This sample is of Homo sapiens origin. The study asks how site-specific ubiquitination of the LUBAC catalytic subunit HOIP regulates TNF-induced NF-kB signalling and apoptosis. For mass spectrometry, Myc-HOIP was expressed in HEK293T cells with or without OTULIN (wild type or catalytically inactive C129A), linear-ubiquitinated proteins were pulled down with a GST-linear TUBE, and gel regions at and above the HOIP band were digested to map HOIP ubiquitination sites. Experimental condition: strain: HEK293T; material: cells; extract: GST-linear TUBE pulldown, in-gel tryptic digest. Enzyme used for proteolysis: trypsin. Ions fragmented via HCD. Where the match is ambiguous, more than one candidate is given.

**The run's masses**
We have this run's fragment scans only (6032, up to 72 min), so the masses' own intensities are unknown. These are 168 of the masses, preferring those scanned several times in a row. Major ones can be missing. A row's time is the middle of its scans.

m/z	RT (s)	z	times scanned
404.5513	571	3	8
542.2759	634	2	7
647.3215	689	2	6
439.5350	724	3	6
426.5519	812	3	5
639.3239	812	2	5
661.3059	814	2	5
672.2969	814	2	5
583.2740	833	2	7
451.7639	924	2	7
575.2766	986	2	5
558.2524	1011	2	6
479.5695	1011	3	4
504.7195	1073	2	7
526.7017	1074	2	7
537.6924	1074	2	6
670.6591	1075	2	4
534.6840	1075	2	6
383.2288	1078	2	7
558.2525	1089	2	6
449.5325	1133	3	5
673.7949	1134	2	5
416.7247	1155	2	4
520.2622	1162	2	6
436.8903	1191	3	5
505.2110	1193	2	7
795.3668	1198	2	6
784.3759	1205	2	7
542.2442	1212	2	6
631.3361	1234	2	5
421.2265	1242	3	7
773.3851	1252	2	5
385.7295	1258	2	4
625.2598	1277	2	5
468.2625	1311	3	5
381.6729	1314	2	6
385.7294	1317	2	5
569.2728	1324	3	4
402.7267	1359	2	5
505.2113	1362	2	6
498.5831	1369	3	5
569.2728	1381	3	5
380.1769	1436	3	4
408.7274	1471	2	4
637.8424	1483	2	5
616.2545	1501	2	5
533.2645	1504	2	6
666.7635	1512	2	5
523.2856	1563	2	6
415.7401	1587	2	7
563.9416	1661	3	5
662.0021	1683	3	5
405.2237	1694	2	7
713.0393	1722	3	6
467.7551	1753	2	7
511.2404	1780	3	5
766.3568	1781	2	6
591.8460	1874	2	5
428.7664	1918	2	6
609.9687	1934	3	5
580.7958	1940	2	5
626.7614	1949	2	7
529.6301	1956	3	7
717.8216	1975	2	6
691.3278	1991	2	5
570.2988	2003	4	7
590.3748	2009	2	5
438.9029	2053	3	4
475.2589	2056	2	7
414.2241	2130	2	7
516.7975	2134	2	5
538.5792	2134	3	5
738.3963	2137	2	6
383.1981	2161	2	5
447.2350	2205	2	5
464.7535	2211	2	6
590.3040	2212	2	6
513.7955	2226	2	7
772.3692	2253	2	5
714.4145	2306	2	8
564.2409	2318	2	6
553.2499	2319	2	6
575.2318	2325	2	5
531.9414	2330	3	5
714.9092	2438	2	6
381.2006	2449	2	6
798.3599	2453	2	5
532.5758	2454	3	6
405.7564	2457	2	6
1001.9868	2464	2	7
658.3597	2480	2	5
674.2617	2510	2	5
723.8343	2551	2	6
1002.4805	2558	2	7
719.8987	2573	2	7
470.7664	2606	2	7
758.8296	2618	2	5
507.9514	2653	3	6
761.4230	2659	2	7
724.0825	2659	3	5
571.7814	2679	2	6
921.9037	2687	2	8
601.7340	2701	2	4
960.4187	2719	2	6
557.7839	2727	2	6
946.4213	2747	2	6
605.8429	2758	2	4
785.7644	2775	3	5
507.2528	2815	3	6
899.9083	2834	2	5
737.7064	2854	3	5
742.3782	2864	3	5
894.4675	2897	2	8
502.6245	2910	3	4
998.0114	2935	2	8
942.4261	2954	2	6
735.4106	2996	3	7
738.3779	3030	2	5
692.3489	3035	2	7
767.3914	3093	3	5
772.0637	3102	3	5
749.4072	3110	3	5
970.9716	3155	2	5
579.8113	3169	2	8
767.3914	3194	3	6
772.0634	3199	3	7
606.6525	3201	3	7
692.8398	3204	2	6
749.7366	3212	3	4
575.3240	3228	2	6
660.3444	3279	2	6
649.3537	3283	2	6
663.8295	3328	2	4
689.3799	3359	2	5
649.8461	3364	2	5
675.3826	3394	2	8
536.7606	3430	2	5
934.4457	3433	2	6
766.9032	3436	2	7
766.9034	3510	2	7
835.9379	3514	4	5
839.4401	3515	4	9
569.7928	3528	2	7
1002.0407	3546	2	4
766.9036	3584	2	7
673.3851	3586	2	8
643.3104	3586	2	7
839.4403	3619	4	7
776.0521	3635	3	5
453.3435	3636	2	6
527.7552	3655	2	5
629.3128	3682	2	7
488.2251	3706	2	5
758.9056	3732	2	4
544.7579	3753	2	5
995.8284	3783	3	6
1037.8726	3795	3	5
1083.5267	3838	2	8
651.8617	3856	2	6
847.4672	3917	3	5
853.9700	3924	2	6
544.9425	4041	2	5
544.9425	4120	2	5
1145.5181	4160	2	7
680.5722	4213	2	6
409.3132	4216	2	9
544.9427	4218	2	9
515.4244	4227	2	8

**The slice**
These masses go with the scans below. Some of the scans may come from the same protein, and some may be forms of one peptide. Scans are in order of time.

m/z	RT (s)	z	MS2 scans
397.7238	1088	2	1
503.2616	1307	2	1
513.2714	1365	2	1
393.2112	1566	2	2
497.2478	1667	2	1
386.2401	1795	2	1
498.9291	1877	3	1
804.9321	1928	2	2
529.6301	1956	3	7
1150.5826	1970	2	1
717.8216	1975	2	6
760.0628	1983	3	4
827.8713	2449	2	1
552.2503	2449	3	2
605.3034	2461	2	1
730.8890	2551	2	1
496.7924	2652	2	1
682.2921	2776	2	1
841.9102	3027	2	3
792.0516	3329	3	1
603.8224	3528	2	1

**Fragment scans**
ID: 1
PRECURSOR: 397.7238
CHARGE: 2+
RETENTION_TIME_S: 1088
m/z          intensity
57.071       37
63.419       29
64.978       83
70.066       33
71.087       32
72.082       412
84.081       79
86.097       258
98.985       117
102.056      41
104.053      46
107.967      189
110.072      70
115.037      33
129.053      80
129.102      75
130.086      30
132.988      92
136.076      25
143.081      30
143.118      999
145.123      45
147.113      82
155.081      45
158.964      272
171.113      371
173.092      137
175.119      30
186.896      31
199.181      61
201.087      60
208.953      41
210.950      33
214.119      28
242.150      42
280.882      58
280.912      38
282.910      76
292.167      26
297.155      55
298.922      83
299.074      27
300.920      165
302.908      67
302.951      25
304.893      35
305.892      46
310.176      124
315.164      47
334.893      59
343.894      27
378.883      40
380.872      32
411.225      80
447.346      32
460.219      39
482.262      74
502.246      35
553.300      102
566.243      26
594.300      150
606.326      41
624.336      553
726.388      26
Ranked matches:
1) AVAAATYK: confident
From: Spliceosome associated factor 3, U4/U6 recycling protein (SART3, Q15020)
Fragment assignments: a2 at 143.118 | y6 at 624.336 | V immonium at 72.082 | b2 at 171.113 | AT internal at 173.092 | y2 at 310.176 | y5 at 553.300 | y1 at 147.113 | y3 at 411.225 | K-NH3 immonium at 84.081 | y1-H2O at 129.102 | y4 at 482.262 | AAAT internal at 315.164 | AT-H2O internal at 155.081 | b3 at 242.150 | y6-H2O at 606.326 | y1-NH3 at 130.086 | AA internal at 143.081 | AAA internal at 214.119 | y2-H2O at 292.167 | Y immonium at 136.076

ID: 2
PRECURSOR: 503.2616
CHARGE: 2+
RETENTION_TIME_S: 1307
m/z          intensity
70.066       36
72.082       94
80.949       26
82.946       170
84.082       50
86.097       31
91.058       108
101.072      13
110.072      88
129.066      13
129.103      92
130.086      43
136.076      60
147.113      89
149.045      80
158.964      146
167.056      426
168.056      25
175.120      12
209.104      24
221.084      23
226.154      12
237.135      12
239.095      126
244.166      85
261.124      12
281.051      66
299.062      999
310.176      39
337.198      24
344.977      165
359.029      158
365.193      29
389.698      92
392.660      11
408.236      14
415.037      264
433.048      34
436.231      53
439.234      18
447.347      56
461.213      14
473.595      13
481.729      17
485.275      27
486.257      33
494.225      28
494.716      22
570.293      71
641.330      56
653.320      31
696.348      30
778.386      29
Ranked matches:
1) GAVHAPYYK: confident
From: TRPM8 channel-associated factor 1 (TCAF1, Q9Y4C2)
Fragment assignments: V immonium at 72.082 | y1-H2O at 129.103 | y6++ at 389.698 | y1 at 147.113 | H immonium at 110.072 | y4 at 570.293 | Y immonium at 136.076 | y5 at 641.330 | b5 at 436.231 | K-NH3 immonium at 84.082 | y1-NH3 at 130.086 | y2 at 310.176 | P immonium at 70.066 | b7 at 696.348 | b4 at 365.193 | y6 at 778.386 | a4 at 337.198 | y7++ at 439.234 | a5 at 408.236 | b2 at 129.066 | a2 at 101.072

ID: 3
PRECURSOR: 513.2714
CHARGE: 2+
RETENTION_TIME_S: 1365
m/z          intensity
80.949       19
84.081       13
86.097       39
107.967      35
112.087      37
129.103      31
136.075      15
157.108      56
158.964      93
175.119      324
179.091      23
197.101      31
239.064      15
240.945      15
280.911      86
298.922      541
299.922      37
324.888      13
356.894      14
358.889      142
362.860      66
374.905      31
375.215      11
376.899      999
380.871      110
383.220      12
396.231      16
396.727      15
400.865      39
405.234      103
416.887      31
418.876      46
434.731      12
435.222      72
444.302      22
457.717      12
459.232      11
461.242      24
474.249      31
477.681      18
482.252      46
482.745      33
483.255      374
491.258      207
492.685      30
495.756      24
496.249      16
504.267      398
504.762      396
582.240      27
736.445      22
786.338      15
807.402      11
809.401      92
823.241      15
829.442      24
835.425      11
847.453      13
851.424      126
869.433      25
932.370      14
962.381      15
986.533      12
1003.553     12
Ranked matches: no confident match

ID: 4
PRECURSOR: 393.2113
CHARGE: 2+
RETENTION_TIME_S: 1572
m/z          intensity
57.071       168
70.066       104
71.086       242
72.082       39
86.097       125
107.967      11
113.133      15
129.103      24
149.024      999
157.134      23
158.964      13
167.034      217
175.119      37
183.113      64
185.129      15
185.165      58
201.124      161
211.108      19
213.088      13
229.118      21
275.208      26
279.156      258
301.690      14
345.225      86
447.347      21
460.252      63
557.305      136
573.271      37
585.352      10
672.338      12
Ranked matches:
1) EVPN[+0.9840]GLR: confident
From: E3 ubiquitin-protein ligase RNF31 (RNF31, Q96EP0)
Fragment assignments: y5++ at 279.156 | a2 at 201.124 | y5 at 557.305 | L/I immonium at 86.097 | P immonium at 70.066 | y3 at 345.225 | y4 at 460.252 | V immonium at 72.082 | y1 at 175.119 | b2 at 229.118 | b2-H2O at 211.108

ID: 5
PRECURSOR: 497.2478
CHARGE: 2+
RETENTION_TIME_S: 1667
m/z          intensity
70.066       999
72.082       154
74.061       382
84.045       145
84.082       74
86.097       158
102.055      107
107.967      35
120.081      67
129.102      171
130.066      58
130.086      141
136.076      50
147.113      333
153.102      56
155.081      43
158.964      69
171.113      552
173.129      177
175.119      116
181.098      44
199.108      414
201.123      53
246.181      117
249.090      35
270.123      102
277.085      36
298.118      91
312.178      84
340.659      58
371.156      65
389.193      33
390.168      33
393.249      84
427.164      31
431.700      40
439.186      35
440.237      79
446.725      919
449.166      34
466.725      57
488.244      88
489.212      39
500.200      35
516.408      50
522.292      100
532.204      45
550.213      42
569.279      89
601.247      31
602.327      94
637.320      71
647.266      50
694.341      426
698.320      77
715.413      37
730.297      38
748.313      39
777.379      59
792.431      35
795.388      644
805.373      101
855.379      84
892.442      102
Ranked matches:
1) TPTGDEFVK: confident
From: DNA polymerase delta catalytic subunit (POLD1, P28340)
Fragment assignments: P immonium at 70.066 | y8++ at 446.725 | y7 at 795.388 | a2 at 171.113 | y6 at 694.341 | b2 at 199.108 | a1 at 74.061 | y1 at 147.113 | y1-H2O at 129.102 | V immonium at 72.082 | E-H2O immonium at 84.045 | y1-NH3 at 130.086 | y2 at 246.181 | E immonium at 102.055 | y8 at 892.442 | y4 at 522.292 | parent-H2O++ at 488.244 | y3 at 393.249 | K-NH3 immonium at 84.082 | y5 at 637.320 | F immonium at 120.081 | PTGD internal at 371.156 | y7-H2O at 777.379 | PTGDEF internal at 647.266 | b2-H2O at 181.098 | b7 at 748.313 | PTGDE internal at 500.200 | GDEF internal at 449.166 | y7-H2O++ at 389.193 | b6 at 601.247

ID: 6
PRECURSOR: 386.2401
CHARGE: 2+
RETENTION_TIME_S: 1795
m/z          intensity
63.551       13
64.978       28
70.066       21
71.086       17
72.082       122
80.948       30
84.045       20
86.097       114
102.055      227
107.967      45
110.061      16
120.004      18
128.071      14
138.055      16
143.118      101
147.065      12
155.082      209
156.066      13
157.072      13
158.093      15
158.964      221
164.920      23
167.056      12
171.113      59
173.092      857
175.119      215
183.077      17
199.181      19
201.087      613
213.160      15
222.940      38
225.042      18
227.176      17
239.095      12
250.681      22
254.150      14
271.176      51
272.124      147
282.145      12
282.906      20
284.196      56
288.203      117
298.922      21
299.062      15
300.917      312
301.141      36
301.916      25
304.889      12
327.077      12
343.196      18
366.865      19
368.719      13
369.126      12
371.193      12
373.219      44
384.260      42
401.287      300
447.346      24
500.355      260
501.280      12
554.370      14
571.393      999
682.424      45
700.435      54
Ranked matches:
1) AEAVLLR: confident
From: DNA polymerase delta catalytic subunit (POLD1, P28340)
Fragment assignments: y5 at 571.393 | a2 at 173.092 | b2 at 201.087 | y3 at 401.287 | y4 at 500.355 | E immonium at 102.055 | y1 at 175.119 | b3 at 272.124 | V immonium at 72.082 | y2 at 288.203 | L/I immonium at 86.097 | AV-CO internal at 143.118 | AV internal at 171.113 | AVL internal at 284.196 | y6 at 700.435 | y2-NH3 at 271.176 | y6-H2O at 682.424 | y3-NH3 at 384.260 | y4++ at 250.681 | E-H2O immonium at 84.045 | LL-CO internal at 199.181 | a4 at 343.196 | LL internal at 227.176 | b2-H2O at 183.077 | y1-NH3 at 158.093 | VL internal at 213.160 | y5-NH3 at 554.370 | b4 at 371.193

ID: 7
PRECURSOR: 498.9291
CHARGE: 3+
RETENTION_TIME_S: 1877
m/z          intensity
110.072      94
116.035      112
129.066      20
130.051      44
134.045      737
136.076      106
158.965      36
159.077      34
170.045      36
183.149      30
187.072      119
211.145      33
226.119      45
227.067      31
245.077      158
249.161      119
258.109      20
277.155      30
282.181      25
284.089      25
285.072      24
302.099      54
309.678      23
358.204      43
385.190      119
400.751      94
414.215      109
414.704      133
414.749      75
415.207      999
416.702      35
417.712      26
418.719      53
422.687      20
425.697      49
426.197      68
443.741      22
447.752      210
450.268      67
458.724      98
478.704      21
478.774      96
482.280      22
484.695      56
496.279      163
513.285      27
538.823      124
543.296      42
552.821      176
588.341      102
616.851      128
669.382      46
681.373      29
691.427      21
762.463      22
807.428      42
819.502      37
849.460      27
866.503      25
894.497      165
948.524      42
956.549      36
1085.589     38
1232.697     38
Ranked matches:
1) YLHVRPQPLAGED: confident
From: E3 ubiquitin-protein ligase RNF31 (RNF31, Q96EP0)
Fragment assignments: y1 at 134.045 | b7++ at 447.752 | b9++ at 552.821 | b7 at 894.497 | b8++ at 496.279 | y2-H2O at 245.077 | b11++ at 616.851 | a2 at 249.161 | GE internal at 187.072 | y1-H2O at 116.035 | b3 at 414.215 | Y immonium at 136.076 | b10++ at 588.341 | H immonium at 110.072 | y3-H2O at 302.099 | b5 at 669.382 | PQ internal at 226.119 | b11 at 1232.697 | GE-CO internal at 159.077 | PL internal at 211.145 | PL-CO internal at 183.149 | b2 at 277.155 | b12++ at 681.373 | b4 at 513.285 | a7 at 866.503 | PLA internal at 282.181 | AGE internal at 258.109 | AG internal at 129.066

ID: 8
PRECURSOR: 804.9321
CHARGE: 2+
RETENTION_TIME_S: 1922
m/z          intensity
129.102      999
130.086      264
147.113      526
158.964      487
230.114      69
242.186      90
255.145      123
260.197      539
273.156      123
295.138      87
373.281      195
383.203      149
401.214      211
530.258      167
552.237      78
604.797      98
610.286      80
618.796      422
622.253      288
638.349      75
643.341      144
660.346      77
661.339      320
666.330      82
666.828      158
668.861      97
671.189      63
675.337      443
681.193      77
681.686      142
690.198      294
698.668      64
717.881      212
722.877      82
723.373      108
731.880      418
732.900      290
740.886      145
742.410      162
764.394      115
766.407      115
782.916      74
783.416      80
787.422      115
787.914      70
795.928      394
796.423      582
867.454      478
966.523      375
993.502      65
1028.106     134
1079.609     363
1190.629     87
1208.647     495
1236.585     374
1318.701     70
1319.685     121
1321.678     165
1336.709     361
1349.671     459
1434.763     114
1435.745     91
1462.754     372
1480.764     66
Ranked matches:
1) KENKELTLENQIK + a sodium ion in place of a proton (+21.982 Da) (site open): possible
From: Probable JmjC domain-containing histone demethylation protein 2C (JMJD1C, Q15652), if the peptide is right
Fragment assignments: y1-H2O at 129.102 | parent-NH3++ at 796.423 | y2 at 260.197 | y1 at 147.113 | y7 at 867.454 | b11 at 1349.671 | b11++ at 675.337 | b12++ at 731.880 | parent-H2O++ at 795.928 | b12 at 1462.754 | y1-NH3 at 130.086 | a11 at 1321.678 | b6 at 742.410 | b11-NH3++ at 666.828 | y12++ at 740.886 | y6 at 766.407 | a12 at 1434.763 | b12-NH3++ at 723.373 | y2-H2O at 242.186 | b11-H2O++ at 666.330 | b12-H2O++ at 722.877 | y12 at 1480.764

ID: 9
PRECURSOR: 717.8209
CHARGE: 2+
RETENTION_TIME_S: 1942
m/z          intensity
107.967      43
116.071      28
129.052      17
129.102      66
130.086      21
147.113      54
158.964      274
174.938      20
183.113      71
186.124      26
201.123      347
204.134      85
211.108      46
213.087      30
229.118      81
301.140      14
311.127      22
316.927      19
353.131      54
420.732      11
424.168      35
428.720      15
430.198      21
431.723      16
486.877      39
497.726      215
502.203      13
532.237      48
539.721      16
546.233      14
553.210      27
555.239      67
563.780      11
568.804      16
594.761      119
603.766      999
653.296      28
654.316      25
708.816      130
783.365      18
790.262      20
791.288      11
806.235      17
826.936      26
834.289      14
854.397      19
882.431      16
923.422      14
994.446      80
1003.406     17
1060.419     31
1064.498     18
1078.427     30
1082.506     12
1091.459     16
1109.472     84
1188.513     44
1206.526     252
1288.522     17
Compared with scan 4, the neutral mass is about 649.22 Da heavier. The peaks in common include that scan's b2. Moved by the same mass, divided by the ion's charge: that scan's y3 to 994.446 (y9 here), y4 to 1109.472 (y10 here), y5 to 1206.526 (y11 here), y5++ to 603.766 (y11++ here).
Ranked matches:
1) EVPN[+0.9840]GLRDEAC[+45.9877]GK: probable
From: E3 ubiquitin-protein ligase RNF31 (RNF31, Q96EP0)
Fragment assignments: y11++ at 603.766 | a2 at 201.123 | y11 at 1206.526 | y9++ at 497.726 | parent-H2O++ at 708.816 | y11-H2O++ at 594.761 | y2 at 204.134 | y10 at 1109.472 | b2 at 229.118 | y9 at 994.446 | y10++ at 555.239 | y1-H2O at 129.102 | y1 at 147.113 | y3 at 353.131 | b2-H2O at 211.108 | y11-H2O at 1188.513 | y4 at 424.168 | PN[+0.9840] internal at 213.087 | y12++ at 653.296 | y5 at 553.210 | y2-H2O at 186.124 | y1-NH3 at 130.086 | b10-H2O at 1064.498 | b12 at 1288.522 | y10-H2O at 1091.459 | b8 at 882.431 | y10-H2O++ at 546.233 | b10 at 1082.506

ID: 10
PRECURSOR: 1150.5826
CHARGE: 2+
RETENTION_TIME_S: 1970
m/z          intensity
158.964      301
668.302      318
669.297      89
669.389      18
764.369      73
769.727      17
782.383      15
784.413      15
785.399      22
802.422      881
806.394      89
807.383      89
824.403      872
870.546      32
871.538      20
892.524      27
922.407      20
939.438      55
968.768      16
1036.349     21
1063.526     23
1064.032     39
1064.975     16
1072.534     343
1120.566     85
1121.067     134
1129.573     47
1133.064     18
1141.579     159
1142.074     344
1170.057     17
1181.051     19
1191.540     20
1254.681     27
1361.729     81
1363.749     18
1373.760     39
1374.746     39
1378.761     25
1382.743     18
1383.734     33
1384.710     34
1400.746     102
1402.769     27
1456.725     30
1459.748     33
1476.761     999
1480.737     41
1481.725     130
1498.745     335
Ranked matches:
1) YLHVRPQPLAGEDPPAYQAR and a sodium ion in place of a proton (+21.982 Da), position not fixed by the fragments: possible
From: E3 ubiquitin-protein ligase RNF31 (RNF31, Q96EP0), if the peptide is right
Fragment assignments: y7 at 802.422 | parent-NH3++ at 1142.074 | b13 at 1498.745 | parent-H2O++ at 1141.579 | b13-NH3 at 1481.725 | y15-H2O++ at 807.383 | b12 at 1361.729 | y8 at 939.438 | b13-H2O at 1480.737 | b19++ isotope at 1064.032 | b19++ at 1063.526 | y7-NH3 at 785.399 | y8-NH3 at 922.407 | b5 at 669.389

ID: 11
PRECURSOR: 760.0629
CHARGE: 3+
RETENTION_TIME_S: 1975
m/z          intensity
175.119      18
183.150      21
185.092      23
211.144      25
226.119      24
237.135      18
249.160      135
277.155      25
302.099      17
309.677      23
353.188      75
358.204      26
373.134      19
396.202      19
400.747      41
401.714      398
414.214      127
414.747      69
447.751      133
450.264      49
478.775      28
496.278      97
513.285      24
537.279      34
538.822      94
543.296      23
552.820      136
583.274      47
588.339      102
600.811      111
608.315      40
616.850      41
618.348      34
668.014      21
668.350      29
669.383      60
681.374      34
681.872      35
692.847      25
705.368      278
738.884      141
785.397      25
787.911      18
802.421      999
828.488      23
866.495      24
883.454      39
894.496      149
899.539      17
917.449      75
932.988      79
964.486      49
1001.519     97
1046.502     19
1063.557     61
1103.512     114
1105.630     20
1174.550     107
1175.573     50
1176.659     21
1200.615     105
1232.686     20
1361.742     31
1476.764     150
Compared with scan 7, the neutral mass is about 783.40 Da heavier. The peaks in common include that scan's b7, b7++, b8++, b9++, b10++, b11, b11++ and b12++. Moved by the same mass: that scan's y1 to 917.449 (y8 here).
Ranked matches:
1) YLHVRPQPLAGEDPPAYQAR: confident
From: E3 ubiquitin-protein ligase RNF31 (RNF31, Q96EP0)
Fragment assignments: y7 at 802.421 | y7++ at 401.714 | y6 at 705.368 | b13 at 1476.764 | b7 at 894.496 | b13++ at 738.884 | b9++ at 552.820 | a2 at 249.160 | b7++ at 447.751 | b3 at 414.214 | y10 at 1103.512 | y11 at 1174.550 | b10++ at 588.339 | y18++ at 1001.519 | b8++ at 496.278 | y17++ at 932.988 | y6++ at 353.188 | y8 at 917.449 | b5 at 669.383 | PLAGED internal at 583.274 | b11++ at 616.850 | y5 at 608.315 | y16++ at 883.454 | b12++ isotope at 681.872 | y4 at 537.279 | b12++ at 681.374 | b12 at 1361.742 | y18+++ isotope at 668.350 | y7-NH3 at 785.397 | y13++ at 692.847 | PL internal at 211.144 | b2 at 277.155 | PQ internal at 226.119 | b4 at 513.285 | a7 at 866.495 | y18+++ at 668.014 | PL-CO internal at 183.150 | b11 at 1232.686 | AGED internal at 373.134 | b3-H2O at 396.202 | HV internal at 237.135 | y1 at 175.119 | GED internal at 302.099

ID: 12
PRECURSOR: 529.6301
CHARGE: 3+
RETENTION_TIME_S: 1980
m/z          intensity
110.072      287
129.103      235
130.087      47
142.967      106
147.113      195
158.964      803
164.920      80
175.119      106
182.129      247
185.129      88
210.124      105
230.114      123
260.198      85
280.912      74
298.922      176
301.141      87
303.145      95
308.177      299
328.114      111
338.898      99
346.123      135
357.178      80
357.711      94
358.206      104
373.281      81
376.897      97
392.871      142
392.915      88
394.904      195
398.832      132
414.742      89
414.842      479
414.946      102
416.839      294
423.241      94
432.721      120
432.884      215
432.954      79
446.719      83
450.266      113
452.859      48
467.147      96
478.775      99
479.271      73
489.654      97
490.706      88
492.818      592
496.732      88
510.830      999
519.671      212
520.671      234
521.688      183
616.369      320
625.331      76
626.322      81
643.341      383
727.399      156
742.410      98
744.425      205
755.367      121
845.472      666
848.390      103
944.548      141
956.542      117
Ranked matches:
1) KENKELTLENQIK: probable
From: Probable JmjC domain-containing histone demethylation protein 2C (JMJD1C, Q15652)
Fragment assignments: y7 at 845.472 | y1-H2O at 129.103 | y6 at 744.425 | y1 at 147.113 | y6-NH3 at 727.399 | b8 at 956.542 | b8++ at 478.775 | b6 at 742.410 | y7++ at 423.241 | y2 at 260.198 | y1-NH3 at 130.087

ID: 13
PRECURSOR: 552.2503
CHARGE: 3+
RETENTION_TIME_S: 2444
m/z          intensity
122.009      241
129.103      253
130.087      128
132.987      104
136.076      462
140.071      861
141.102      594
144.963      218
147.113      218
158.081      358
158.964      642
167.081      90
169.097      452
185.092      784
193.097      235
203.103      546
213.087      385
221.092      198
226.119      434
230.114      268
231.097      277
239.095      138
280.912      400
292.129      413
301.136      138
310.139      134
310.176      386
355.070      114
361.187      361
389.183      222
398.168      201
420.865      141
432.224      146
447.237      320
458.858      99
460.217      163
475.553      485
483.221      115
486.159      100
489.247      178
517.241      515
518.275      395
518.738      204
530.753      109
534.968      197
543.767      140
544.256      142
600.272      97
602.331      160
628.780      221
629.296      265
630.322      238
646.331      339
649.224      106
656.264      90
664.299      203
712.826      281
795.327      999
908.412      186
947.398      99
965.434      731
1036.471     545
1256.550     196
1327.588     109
Ranked matches:
1) ETPAGYAGLC[+45.9877]QAHYK: probable
From: E3 ubiquitin-protein ligase RNF31 (RNF31, Q96EP0)
Fragment assignments: y6 at 795.327 | y8 at 965.434 | PA-CO internal at 141.102 | a2 at 203.103 | y9 at 1036.471 | PAGYAG internal at 517.241 | y13+++ at 475.553 | Y immonium at 136.076 | PA internal at 169.097 | PAG internal at 226.119 | AGY internal at 292.129 | y4 at 518.275 | y2 at 310.176 | b2-H2O at 213.087 | y5 at 646.331 | y3 at 447.237 | y13++ at 712.826 | b2 at 231.097 | y1-H2O at 129.103 | GY-CO internal at 193.097 | PAGY internal at 389.183 | y11++ at 628.780 | y1 at 147.113 | y9++ at 518.738 | y12++ at 664.299 | y6++ at 398.168 | GY internal at 221.092 | y11 at 1256.550 | y7 at 908.412 | PAGYA internal at 460.217 | b3-H2O at 310.139 | y1-NH3 at 130.087 | y8++ at 483.221 | y12 at 1327.588 | C[+45.9877]QAH internal at 486.159 | y10++ at 600.272

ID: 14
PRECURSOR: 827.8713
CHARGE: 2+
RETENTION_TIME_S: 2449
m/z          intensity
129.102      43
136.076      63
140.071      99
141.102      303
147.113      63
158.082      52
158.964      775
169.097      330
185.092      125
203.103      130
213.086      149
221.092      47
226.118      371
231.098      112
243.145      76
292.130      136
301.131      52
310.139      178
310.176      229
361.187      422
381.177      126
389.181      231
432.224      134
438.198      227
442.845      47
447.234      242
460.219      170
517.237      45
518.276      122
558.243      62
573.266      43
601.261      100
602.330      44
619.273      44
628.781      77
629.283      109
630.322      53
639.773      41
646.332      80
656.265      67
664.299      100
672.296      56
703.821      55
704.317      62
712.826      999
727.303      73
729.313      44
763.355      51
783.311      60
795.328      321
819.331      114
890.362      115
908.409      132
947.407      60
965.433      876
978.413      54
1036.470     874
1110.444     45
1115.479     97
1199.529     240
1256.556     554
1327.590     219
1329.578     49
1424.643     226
The same neutral mass as scan 13, at another charge and at about the same time. Recurring here: that scan's y7, y8, y9, y11, y11++, y12, y12++ and y13++.
Ranked matches:
1) ETPAGYAGLC[+45.9877]QAHYK: probable
From: E3 ubiquitin-protein ligase RNF31 (RNF31, Q96EP0)
Fragment assignments: y13++ at 712.826 | y8 at 965.433 | y9 at 1036.470 | y11 at 1256.556 | PAG internal at 226.118 | PA internal at 169.097 | y6 at 795.328 | PA-CO internal at 141.102 | y3 at 447.234 | y10 at 1199.529 | PAGY internal at 389.181 | y2 at 310.176 | b5-H2O at 438.198 | y13 at 1424.643 | y12 at 1327.590 | b3-H2O at 310.139 | PAGYA internal at 460.219 | b2-H2O at 213.086 | AGY internal at 292.130 | y7 at 908.409 | a2 at 203.103 | b4-H2O at 381.177 | y4 at 518.276 | b2 at 231.098 | y11++ isotope at 629.283 | y12++ at 664.299 | b6-H2O at 601.261 | y5 at 646.332 | y11++ at 628.781 | Y immonium at 136.076 | y1 at 147.113 | y13-NH3++ at 704.317 | b7-H2O at 672.296 | HY internal at 301.131 | y14++ at 763.355 | GY internal at 221.092 | PAGYAG internal at 517.237 | b8-H2O at 729.313 | b6 at 619.273 | y1-H2O at 129.102

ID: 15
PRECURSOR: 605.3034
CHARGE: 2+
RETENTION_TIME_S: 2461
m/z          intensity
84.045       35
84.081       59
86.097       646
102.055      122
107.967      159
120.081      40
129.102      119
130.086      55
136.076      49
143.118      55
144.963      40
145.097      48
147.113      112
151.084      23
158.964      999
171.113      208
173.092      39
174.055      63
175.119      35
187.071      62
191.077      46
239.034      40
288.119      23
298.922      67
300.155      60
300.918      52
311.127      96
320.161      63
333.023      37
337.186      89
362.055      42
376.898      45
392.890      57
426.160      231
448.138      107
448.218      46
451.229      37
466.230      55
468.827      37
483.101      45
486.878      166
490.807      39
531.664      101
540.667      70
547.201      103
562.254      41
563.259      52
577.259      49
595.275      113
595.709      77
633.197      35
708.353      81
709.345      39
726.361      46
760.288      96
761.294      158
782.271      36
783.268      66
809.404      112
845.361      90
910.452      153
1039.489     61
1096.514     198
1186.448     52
Ranked matches:
1) LGETTLEEW[+3.9949]K: probable
From: TRPM8 channel-associated factor 1 (TCAF1, Q9Y4C2)
Fragment assignments: L/I immonium at 86.097 | b2 at 171.113 | y9 at 1096.514 | y7 at 910.452 | E immonium at 102.055 | y1-H2O at 129.102 | y4 at 595.275 | y1 at 147.113 | y6 at 809.404 | y2 at 337.186 | y5 at 708.353 | y2-NH3 at 320.161 | y8 at 1039.489 | b3 at 300.155 | K-NH3 immonium at 84.081 | y1-NH3 at 130.086 | a2 at 143.118 | y3 at 466.230 | y4-H2O at 577.259 | b7-H2O at 726.361 | y3-H2O at 448.218 | LEEW[+3.9949] internal at 562.254 | E-H2O immonium at 84.045 | GET internal at 288.119

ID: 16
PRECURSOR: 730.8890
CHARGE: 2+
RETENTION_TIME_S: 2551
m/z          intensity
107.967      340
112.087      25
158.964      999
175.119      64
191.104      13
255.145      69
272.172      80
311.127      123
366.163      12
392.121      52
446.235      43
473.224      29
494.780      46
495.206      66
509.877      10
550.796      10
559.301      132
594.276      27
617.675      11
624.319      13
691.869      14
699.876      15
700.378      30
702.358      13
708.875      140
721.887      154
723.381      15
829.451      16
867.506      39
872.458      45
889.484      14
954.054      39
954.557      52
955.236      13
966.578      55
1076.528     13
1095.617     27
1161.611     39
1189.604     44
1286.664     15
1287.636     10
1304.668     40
Ranked matches:
1) LTEEVPLGQSIPR and a sodium ion in place of a proton (+21.982 Da), position not fixed by the fragments: probable
From: E3 ubiquitin-protein ligase RNF31 (RNF31, Q96EP0)
Fragment assignments: parent-H2O++ at 721.887 | y2 at 272.172 | y2-NH3 at 255.145 | b4 at 495.206 | y1 at 175.119 | y9 at 966.578 | b11 at 1189.604 | y8 at 867.506 | a11 at 1161.611 | y10 at 1095.617 | b5 at 594.276 | R-NH3 immonium at 112.087 | b12 at 1286.664 | b10 at 1076.528 | b3 at 366.163

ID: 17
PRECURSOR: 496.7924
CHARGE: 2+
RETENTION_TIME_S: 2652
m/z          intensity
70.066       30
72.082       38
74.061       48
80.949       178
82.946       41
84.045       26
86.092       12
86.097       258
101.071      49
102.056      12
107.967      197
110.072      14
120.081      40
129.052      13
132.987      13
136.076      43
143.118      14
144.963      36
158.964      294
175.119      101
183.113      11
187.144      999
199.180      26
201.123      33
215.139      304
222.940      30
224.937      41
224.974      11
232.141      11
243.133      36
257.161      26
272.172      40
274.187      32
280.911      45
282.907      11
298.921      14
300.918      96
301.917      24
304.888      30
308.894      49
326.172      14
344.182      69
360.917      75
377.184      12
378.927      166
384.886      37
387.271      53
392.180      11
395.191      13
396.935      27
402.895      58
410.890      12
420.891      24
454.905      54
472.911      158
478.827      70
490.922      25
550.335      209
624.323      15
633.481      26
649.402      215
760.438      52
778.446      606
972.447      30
Ranked matches:
1) TLEVYLVR: confident
From: Ubiquitin carboxyl-terminal hydrolase 15 (USP15, Q9Y4E8)
Fragment assignments: a2 at 187.144 | y6 at 778.446 | b2 at 215.139 | L/I immonium at 86.097 | y5 at 649.402 | y4 at 550.335 | y1 at 175.119 | b3 at 344.182 | y3 at 387.271 | y6-H2O at 760.438 | a1 at 74.061 | Y immonium at 136.076 | V immonium at 72.082 | LE internal at 243.133 | y2 at 274.187 | E-H2O immonium at 84.045 | y2-NH3 at 257.161 | b3-H2O at 326.172 | E immonium at 102.056 | EVY internal at 392.180

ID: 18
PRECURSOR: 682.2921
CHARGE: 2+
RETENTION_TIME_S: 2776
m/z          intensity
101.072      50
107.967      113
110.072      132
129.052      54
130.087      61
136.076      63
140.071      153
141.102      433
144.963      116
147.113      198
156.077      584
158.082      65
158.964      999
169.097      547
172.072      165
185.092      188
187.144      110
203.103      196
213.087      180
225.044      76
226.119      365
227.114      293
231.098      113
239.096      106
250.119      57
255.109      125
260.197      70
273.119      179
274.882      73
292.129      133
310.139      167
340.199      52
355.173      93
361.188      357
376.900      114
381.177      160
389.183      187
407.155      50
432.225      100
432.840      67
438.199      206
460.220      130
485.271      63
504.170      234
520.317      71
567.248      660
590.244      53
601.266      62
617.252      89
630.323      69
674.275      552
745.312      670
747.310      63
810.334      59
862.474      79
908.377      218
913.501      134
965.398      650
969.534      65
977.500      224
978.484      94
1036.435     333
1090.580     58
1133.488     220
Relative to scan 14, this peptide measures about 291.16 Da lighter. Recurring here: that scan's b2. Moved by the same mass: scan 14's y3 to 156.077 (y1 here), y4 to 227.114 (y2 here), y5 to 355.173 (y3 here), y6 to 504.170 (y4 here), y7 to 617.252 (y5 here).
Ranked matches:
1) ETPAGYAGLC[+45.9877]QAH: probable
From: E3 ubiquitin-protein ligase RNF31 (RNF31, Q96EP0)
Fragment assignments: y7 at 745.312 | y11++ at 567.248 | y9 at 965.398 | y1 at 156.077 | y6 at 674.275 | PA internal at 169.097 | PA-CO internal at 141.102 | PAG internal at 226.119 | y10 at 1036.435 | y2 at 227.114 | y4 at 504.170 | y11 at 1133.488 | y8 at 908.377 | b5-H2O at 438.199 | a2 at 203.103 | PAGY internal at 389.183 | b2-H2O at 213.087 | b3-H2O at 310.139 | b4-H2O at 381.177 | AGY internal at 292.129 | H immonium at 110.072 | PAGYA internal at 460.220 | b2 at 231.098 | y3 at 355.173 | y5 at 617.252 | Y immonium at 136.076 | b6-H2O at 601.266 | Q immonium at 101.072

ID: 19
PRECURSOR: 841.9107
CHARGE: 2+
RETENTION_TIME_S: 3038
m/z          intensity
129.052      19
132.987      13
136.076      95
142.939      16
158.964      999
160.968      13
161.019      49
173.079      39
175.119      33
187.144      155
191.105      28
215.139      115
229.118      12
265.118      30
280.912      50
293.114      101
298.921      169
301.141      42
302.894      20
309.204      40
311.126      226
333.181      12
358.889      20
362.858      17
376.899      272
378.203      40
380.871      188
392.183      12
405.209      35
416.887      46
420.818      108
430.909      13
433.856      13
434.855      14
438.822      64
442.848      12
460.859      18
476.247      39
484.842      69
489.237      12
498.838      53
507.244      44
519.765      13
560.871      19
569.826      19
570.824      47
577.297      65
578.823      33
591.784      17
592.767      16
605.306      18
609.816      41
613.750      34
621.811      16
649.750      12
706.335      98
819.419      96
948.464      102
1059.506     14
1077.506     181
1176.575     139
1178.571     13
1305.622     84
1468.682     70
Ranked matches:
1) TLYEVEELETATER: confident
From: E3 ubiquitin-protein ligase RNF31 (RNF31, Q96EP0)
Fragment assignments: y9 at 1077.506 | a2 at 187.144 | y10 at 1176.575 | b2 at 215.139 | y8 at 948.464 | y6 at 706.335 | y7 at 819.419 | Y immonium at 136.076 | y11 at 1305.622 | y12 at 1468.682 | y5 at 577.297 | b4 at 507.244 | b3 at 378.203 | y4 at 476.247 | y3 at 405.209 | y1 at 175.119 | y9-H2O at 1059.506 | YEV internal at 392.183 | b4-H2O at 489.237

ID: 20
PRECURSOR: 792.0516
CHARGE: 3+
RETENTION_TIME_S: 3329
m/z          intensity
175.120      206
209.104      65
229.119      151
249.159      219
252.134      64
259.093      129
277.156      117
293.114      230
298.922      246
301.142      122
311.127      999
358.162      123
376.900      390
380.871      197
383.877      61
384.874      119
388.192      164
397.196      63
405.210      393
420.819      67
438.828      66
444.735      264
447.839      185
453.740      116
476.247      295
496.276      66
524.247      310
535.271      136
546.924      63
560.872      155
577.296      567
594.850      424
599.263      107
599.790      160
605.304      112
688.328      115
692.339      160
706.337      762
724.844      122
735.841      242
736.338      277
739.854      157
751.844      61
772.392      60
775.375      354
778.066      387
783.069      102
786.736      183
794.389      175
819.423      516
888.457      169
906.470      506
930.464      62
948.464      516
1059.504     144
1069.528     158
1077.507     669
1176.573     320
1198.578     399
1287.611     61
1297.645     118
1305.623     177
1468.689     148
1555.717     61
Relative to scan 19, the neutral mass is about 691.33 Da heavier. Recurring here: that scan's y5, y6, y7, y8, y9, y10, y11 and y12. Shifted by that mass: scan 19's b2 to 906.470 (b9 here), b3 to 1069.528 (b10 here), b4 to 1198.578 (b11 here).
Ranked matches:
1) AHSLDPATLYEVEELETATER: confident
From: E3 ubiquitin-protein ligase RNF31 (RNF31, Q96EP0)
Fragment assignments: y6 at 706.337 | y9 at 1077.507 | y5 at 577.296 | y7 at 819.423 | y8 at 948.464 | b9 at 906.470 | b11 at 1198.578 | y3 at 405.210 | b8-H2O at 775.375 | y10 at 1176.573 | b5 at 524.247 | y4 at 476.247 | b9-H2O++ at 444.735 | YE internal at 293.114 | LY-CO internal at 249.159 | y1 at 175.120 | y11 at 1305.623 | b9-H2O at 888.457 | b8-H2O++ at 388.192 | b11++ at 599.790 | b7 at 692.339 | b10 at 1069.528 | LD internal at 229.119 | y12 at 1468.689 | y9-H2O at 1059.504 | b10++ at 535.271 | EE internal at 259.093 | EVE internal at 358.162 | b12 at 1297.645 | LY internal at 277.156 | b9++ at 453.740 | y6-H2O at 688.328 | b2 at 209.104 | b8++ at 397.196 | y11-H2O at 1287.611 | b14 at 1555.717

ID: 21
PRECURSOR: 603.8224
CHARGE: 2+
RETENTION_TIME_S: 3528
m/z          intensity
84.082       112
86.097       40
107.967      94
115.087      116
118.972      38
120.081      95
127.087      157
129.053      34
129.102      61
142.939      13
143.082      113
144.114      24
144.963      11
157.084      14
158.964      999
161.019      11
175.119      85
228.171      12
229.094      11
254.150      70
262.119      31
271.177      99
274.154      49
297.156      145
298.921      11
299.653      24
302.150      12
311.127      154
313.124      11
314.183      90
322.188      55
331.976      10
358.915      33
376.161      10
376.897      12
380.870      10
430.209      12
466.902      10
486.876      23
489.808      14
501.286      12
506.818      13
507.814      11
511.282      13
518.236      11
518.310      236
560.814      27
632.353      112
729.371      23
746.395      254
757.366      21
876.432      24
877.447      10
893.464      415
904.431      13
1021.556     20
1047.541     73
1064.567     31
Ranked matches: no peptide assigned

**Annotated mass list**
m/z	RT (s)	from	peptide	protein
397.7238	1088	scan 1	AVAAATYK	SART3
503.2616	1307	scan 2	GAVHAPYYK	TCAF1
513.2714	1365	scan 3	unknown	-
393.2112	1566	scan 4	EVPN[+0.9840]GLR	RNF31
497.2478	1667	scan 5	TPTGDEFVK	POLD1
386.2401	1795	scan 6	AEAVLLR	POLD1
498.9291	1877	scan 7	YLHVRPQPLAGED	RNF31
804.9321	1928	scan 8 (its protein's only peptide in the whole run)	KENKELTLENQIK with a sodium ion in place of a proton (+21.982 Da); the site is not settled (only a guess)	JMJD1C, if the peptide is right (rests on one peptide)
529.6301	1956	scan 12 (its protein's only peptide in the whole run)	KENKELTLENQIK	JMJD1C (rests on one peptide)
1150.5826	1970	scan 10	YLHVRPQPLAGEDPPAYQAR and a sodium ion in place of a proton (+21.982 Da), position not fixed by the fragments (only a guess)	RNF31, if the peptide is right
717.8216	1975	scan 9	EVPN[+0.9840]GLRDEAC[+45.9877]GK	RNF31
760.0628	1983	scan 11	YLHVRPQPLAGEDPPAYQAR	RNF31
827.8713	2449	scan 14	ETPAGYAGLC[+45.9877]QAHYK	RNF31
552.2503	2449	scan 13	ETPAGYAGLC[+45.9877]QAHYK	RNF31
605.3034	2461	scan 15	LGETTLEEW[+3.9949]K	TCAF1
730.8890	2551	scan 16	LTEEVPLGQSIPR with a sodium ion in place of a proton (+21.982 Da); the site is not settled	RNF31
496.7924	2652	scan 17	TLEVYLVR	USP15
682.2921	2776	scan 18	ETPAGYAGLC[+45.9877]QAH	RNF31
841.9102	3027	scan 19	TLYEVEELETATER	RNF31
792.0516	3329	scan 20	AHSLDPATLYEVEELETATER	RNF31
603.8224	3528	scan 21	unknown	-

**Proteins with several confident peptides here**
- Scans 2 and 15: 2 peptides of TRPM8 channel-associated factor 1 (TCAF1, Q9Y4C2). These scans cover residues 633-651 of its 921 residues.
- Scans 4, 7, 9, 11, 13, 14, 16, 18, 19 and 20: 9 peptides of E3 ubiquitin-protein ligase RNF31 (RNF31, Q96EP0). These scans cover residues 976-1003, 1012-1052 and 1057-1069 of its 1072 residues. Scan 10 may belong here too.
- Scans 5 and 6: 2 peptides of DNA polymerase delta catalytic subunit (POLD1, P28340). These scans cover residues 640-648 and 979-985 of its 1107 residues.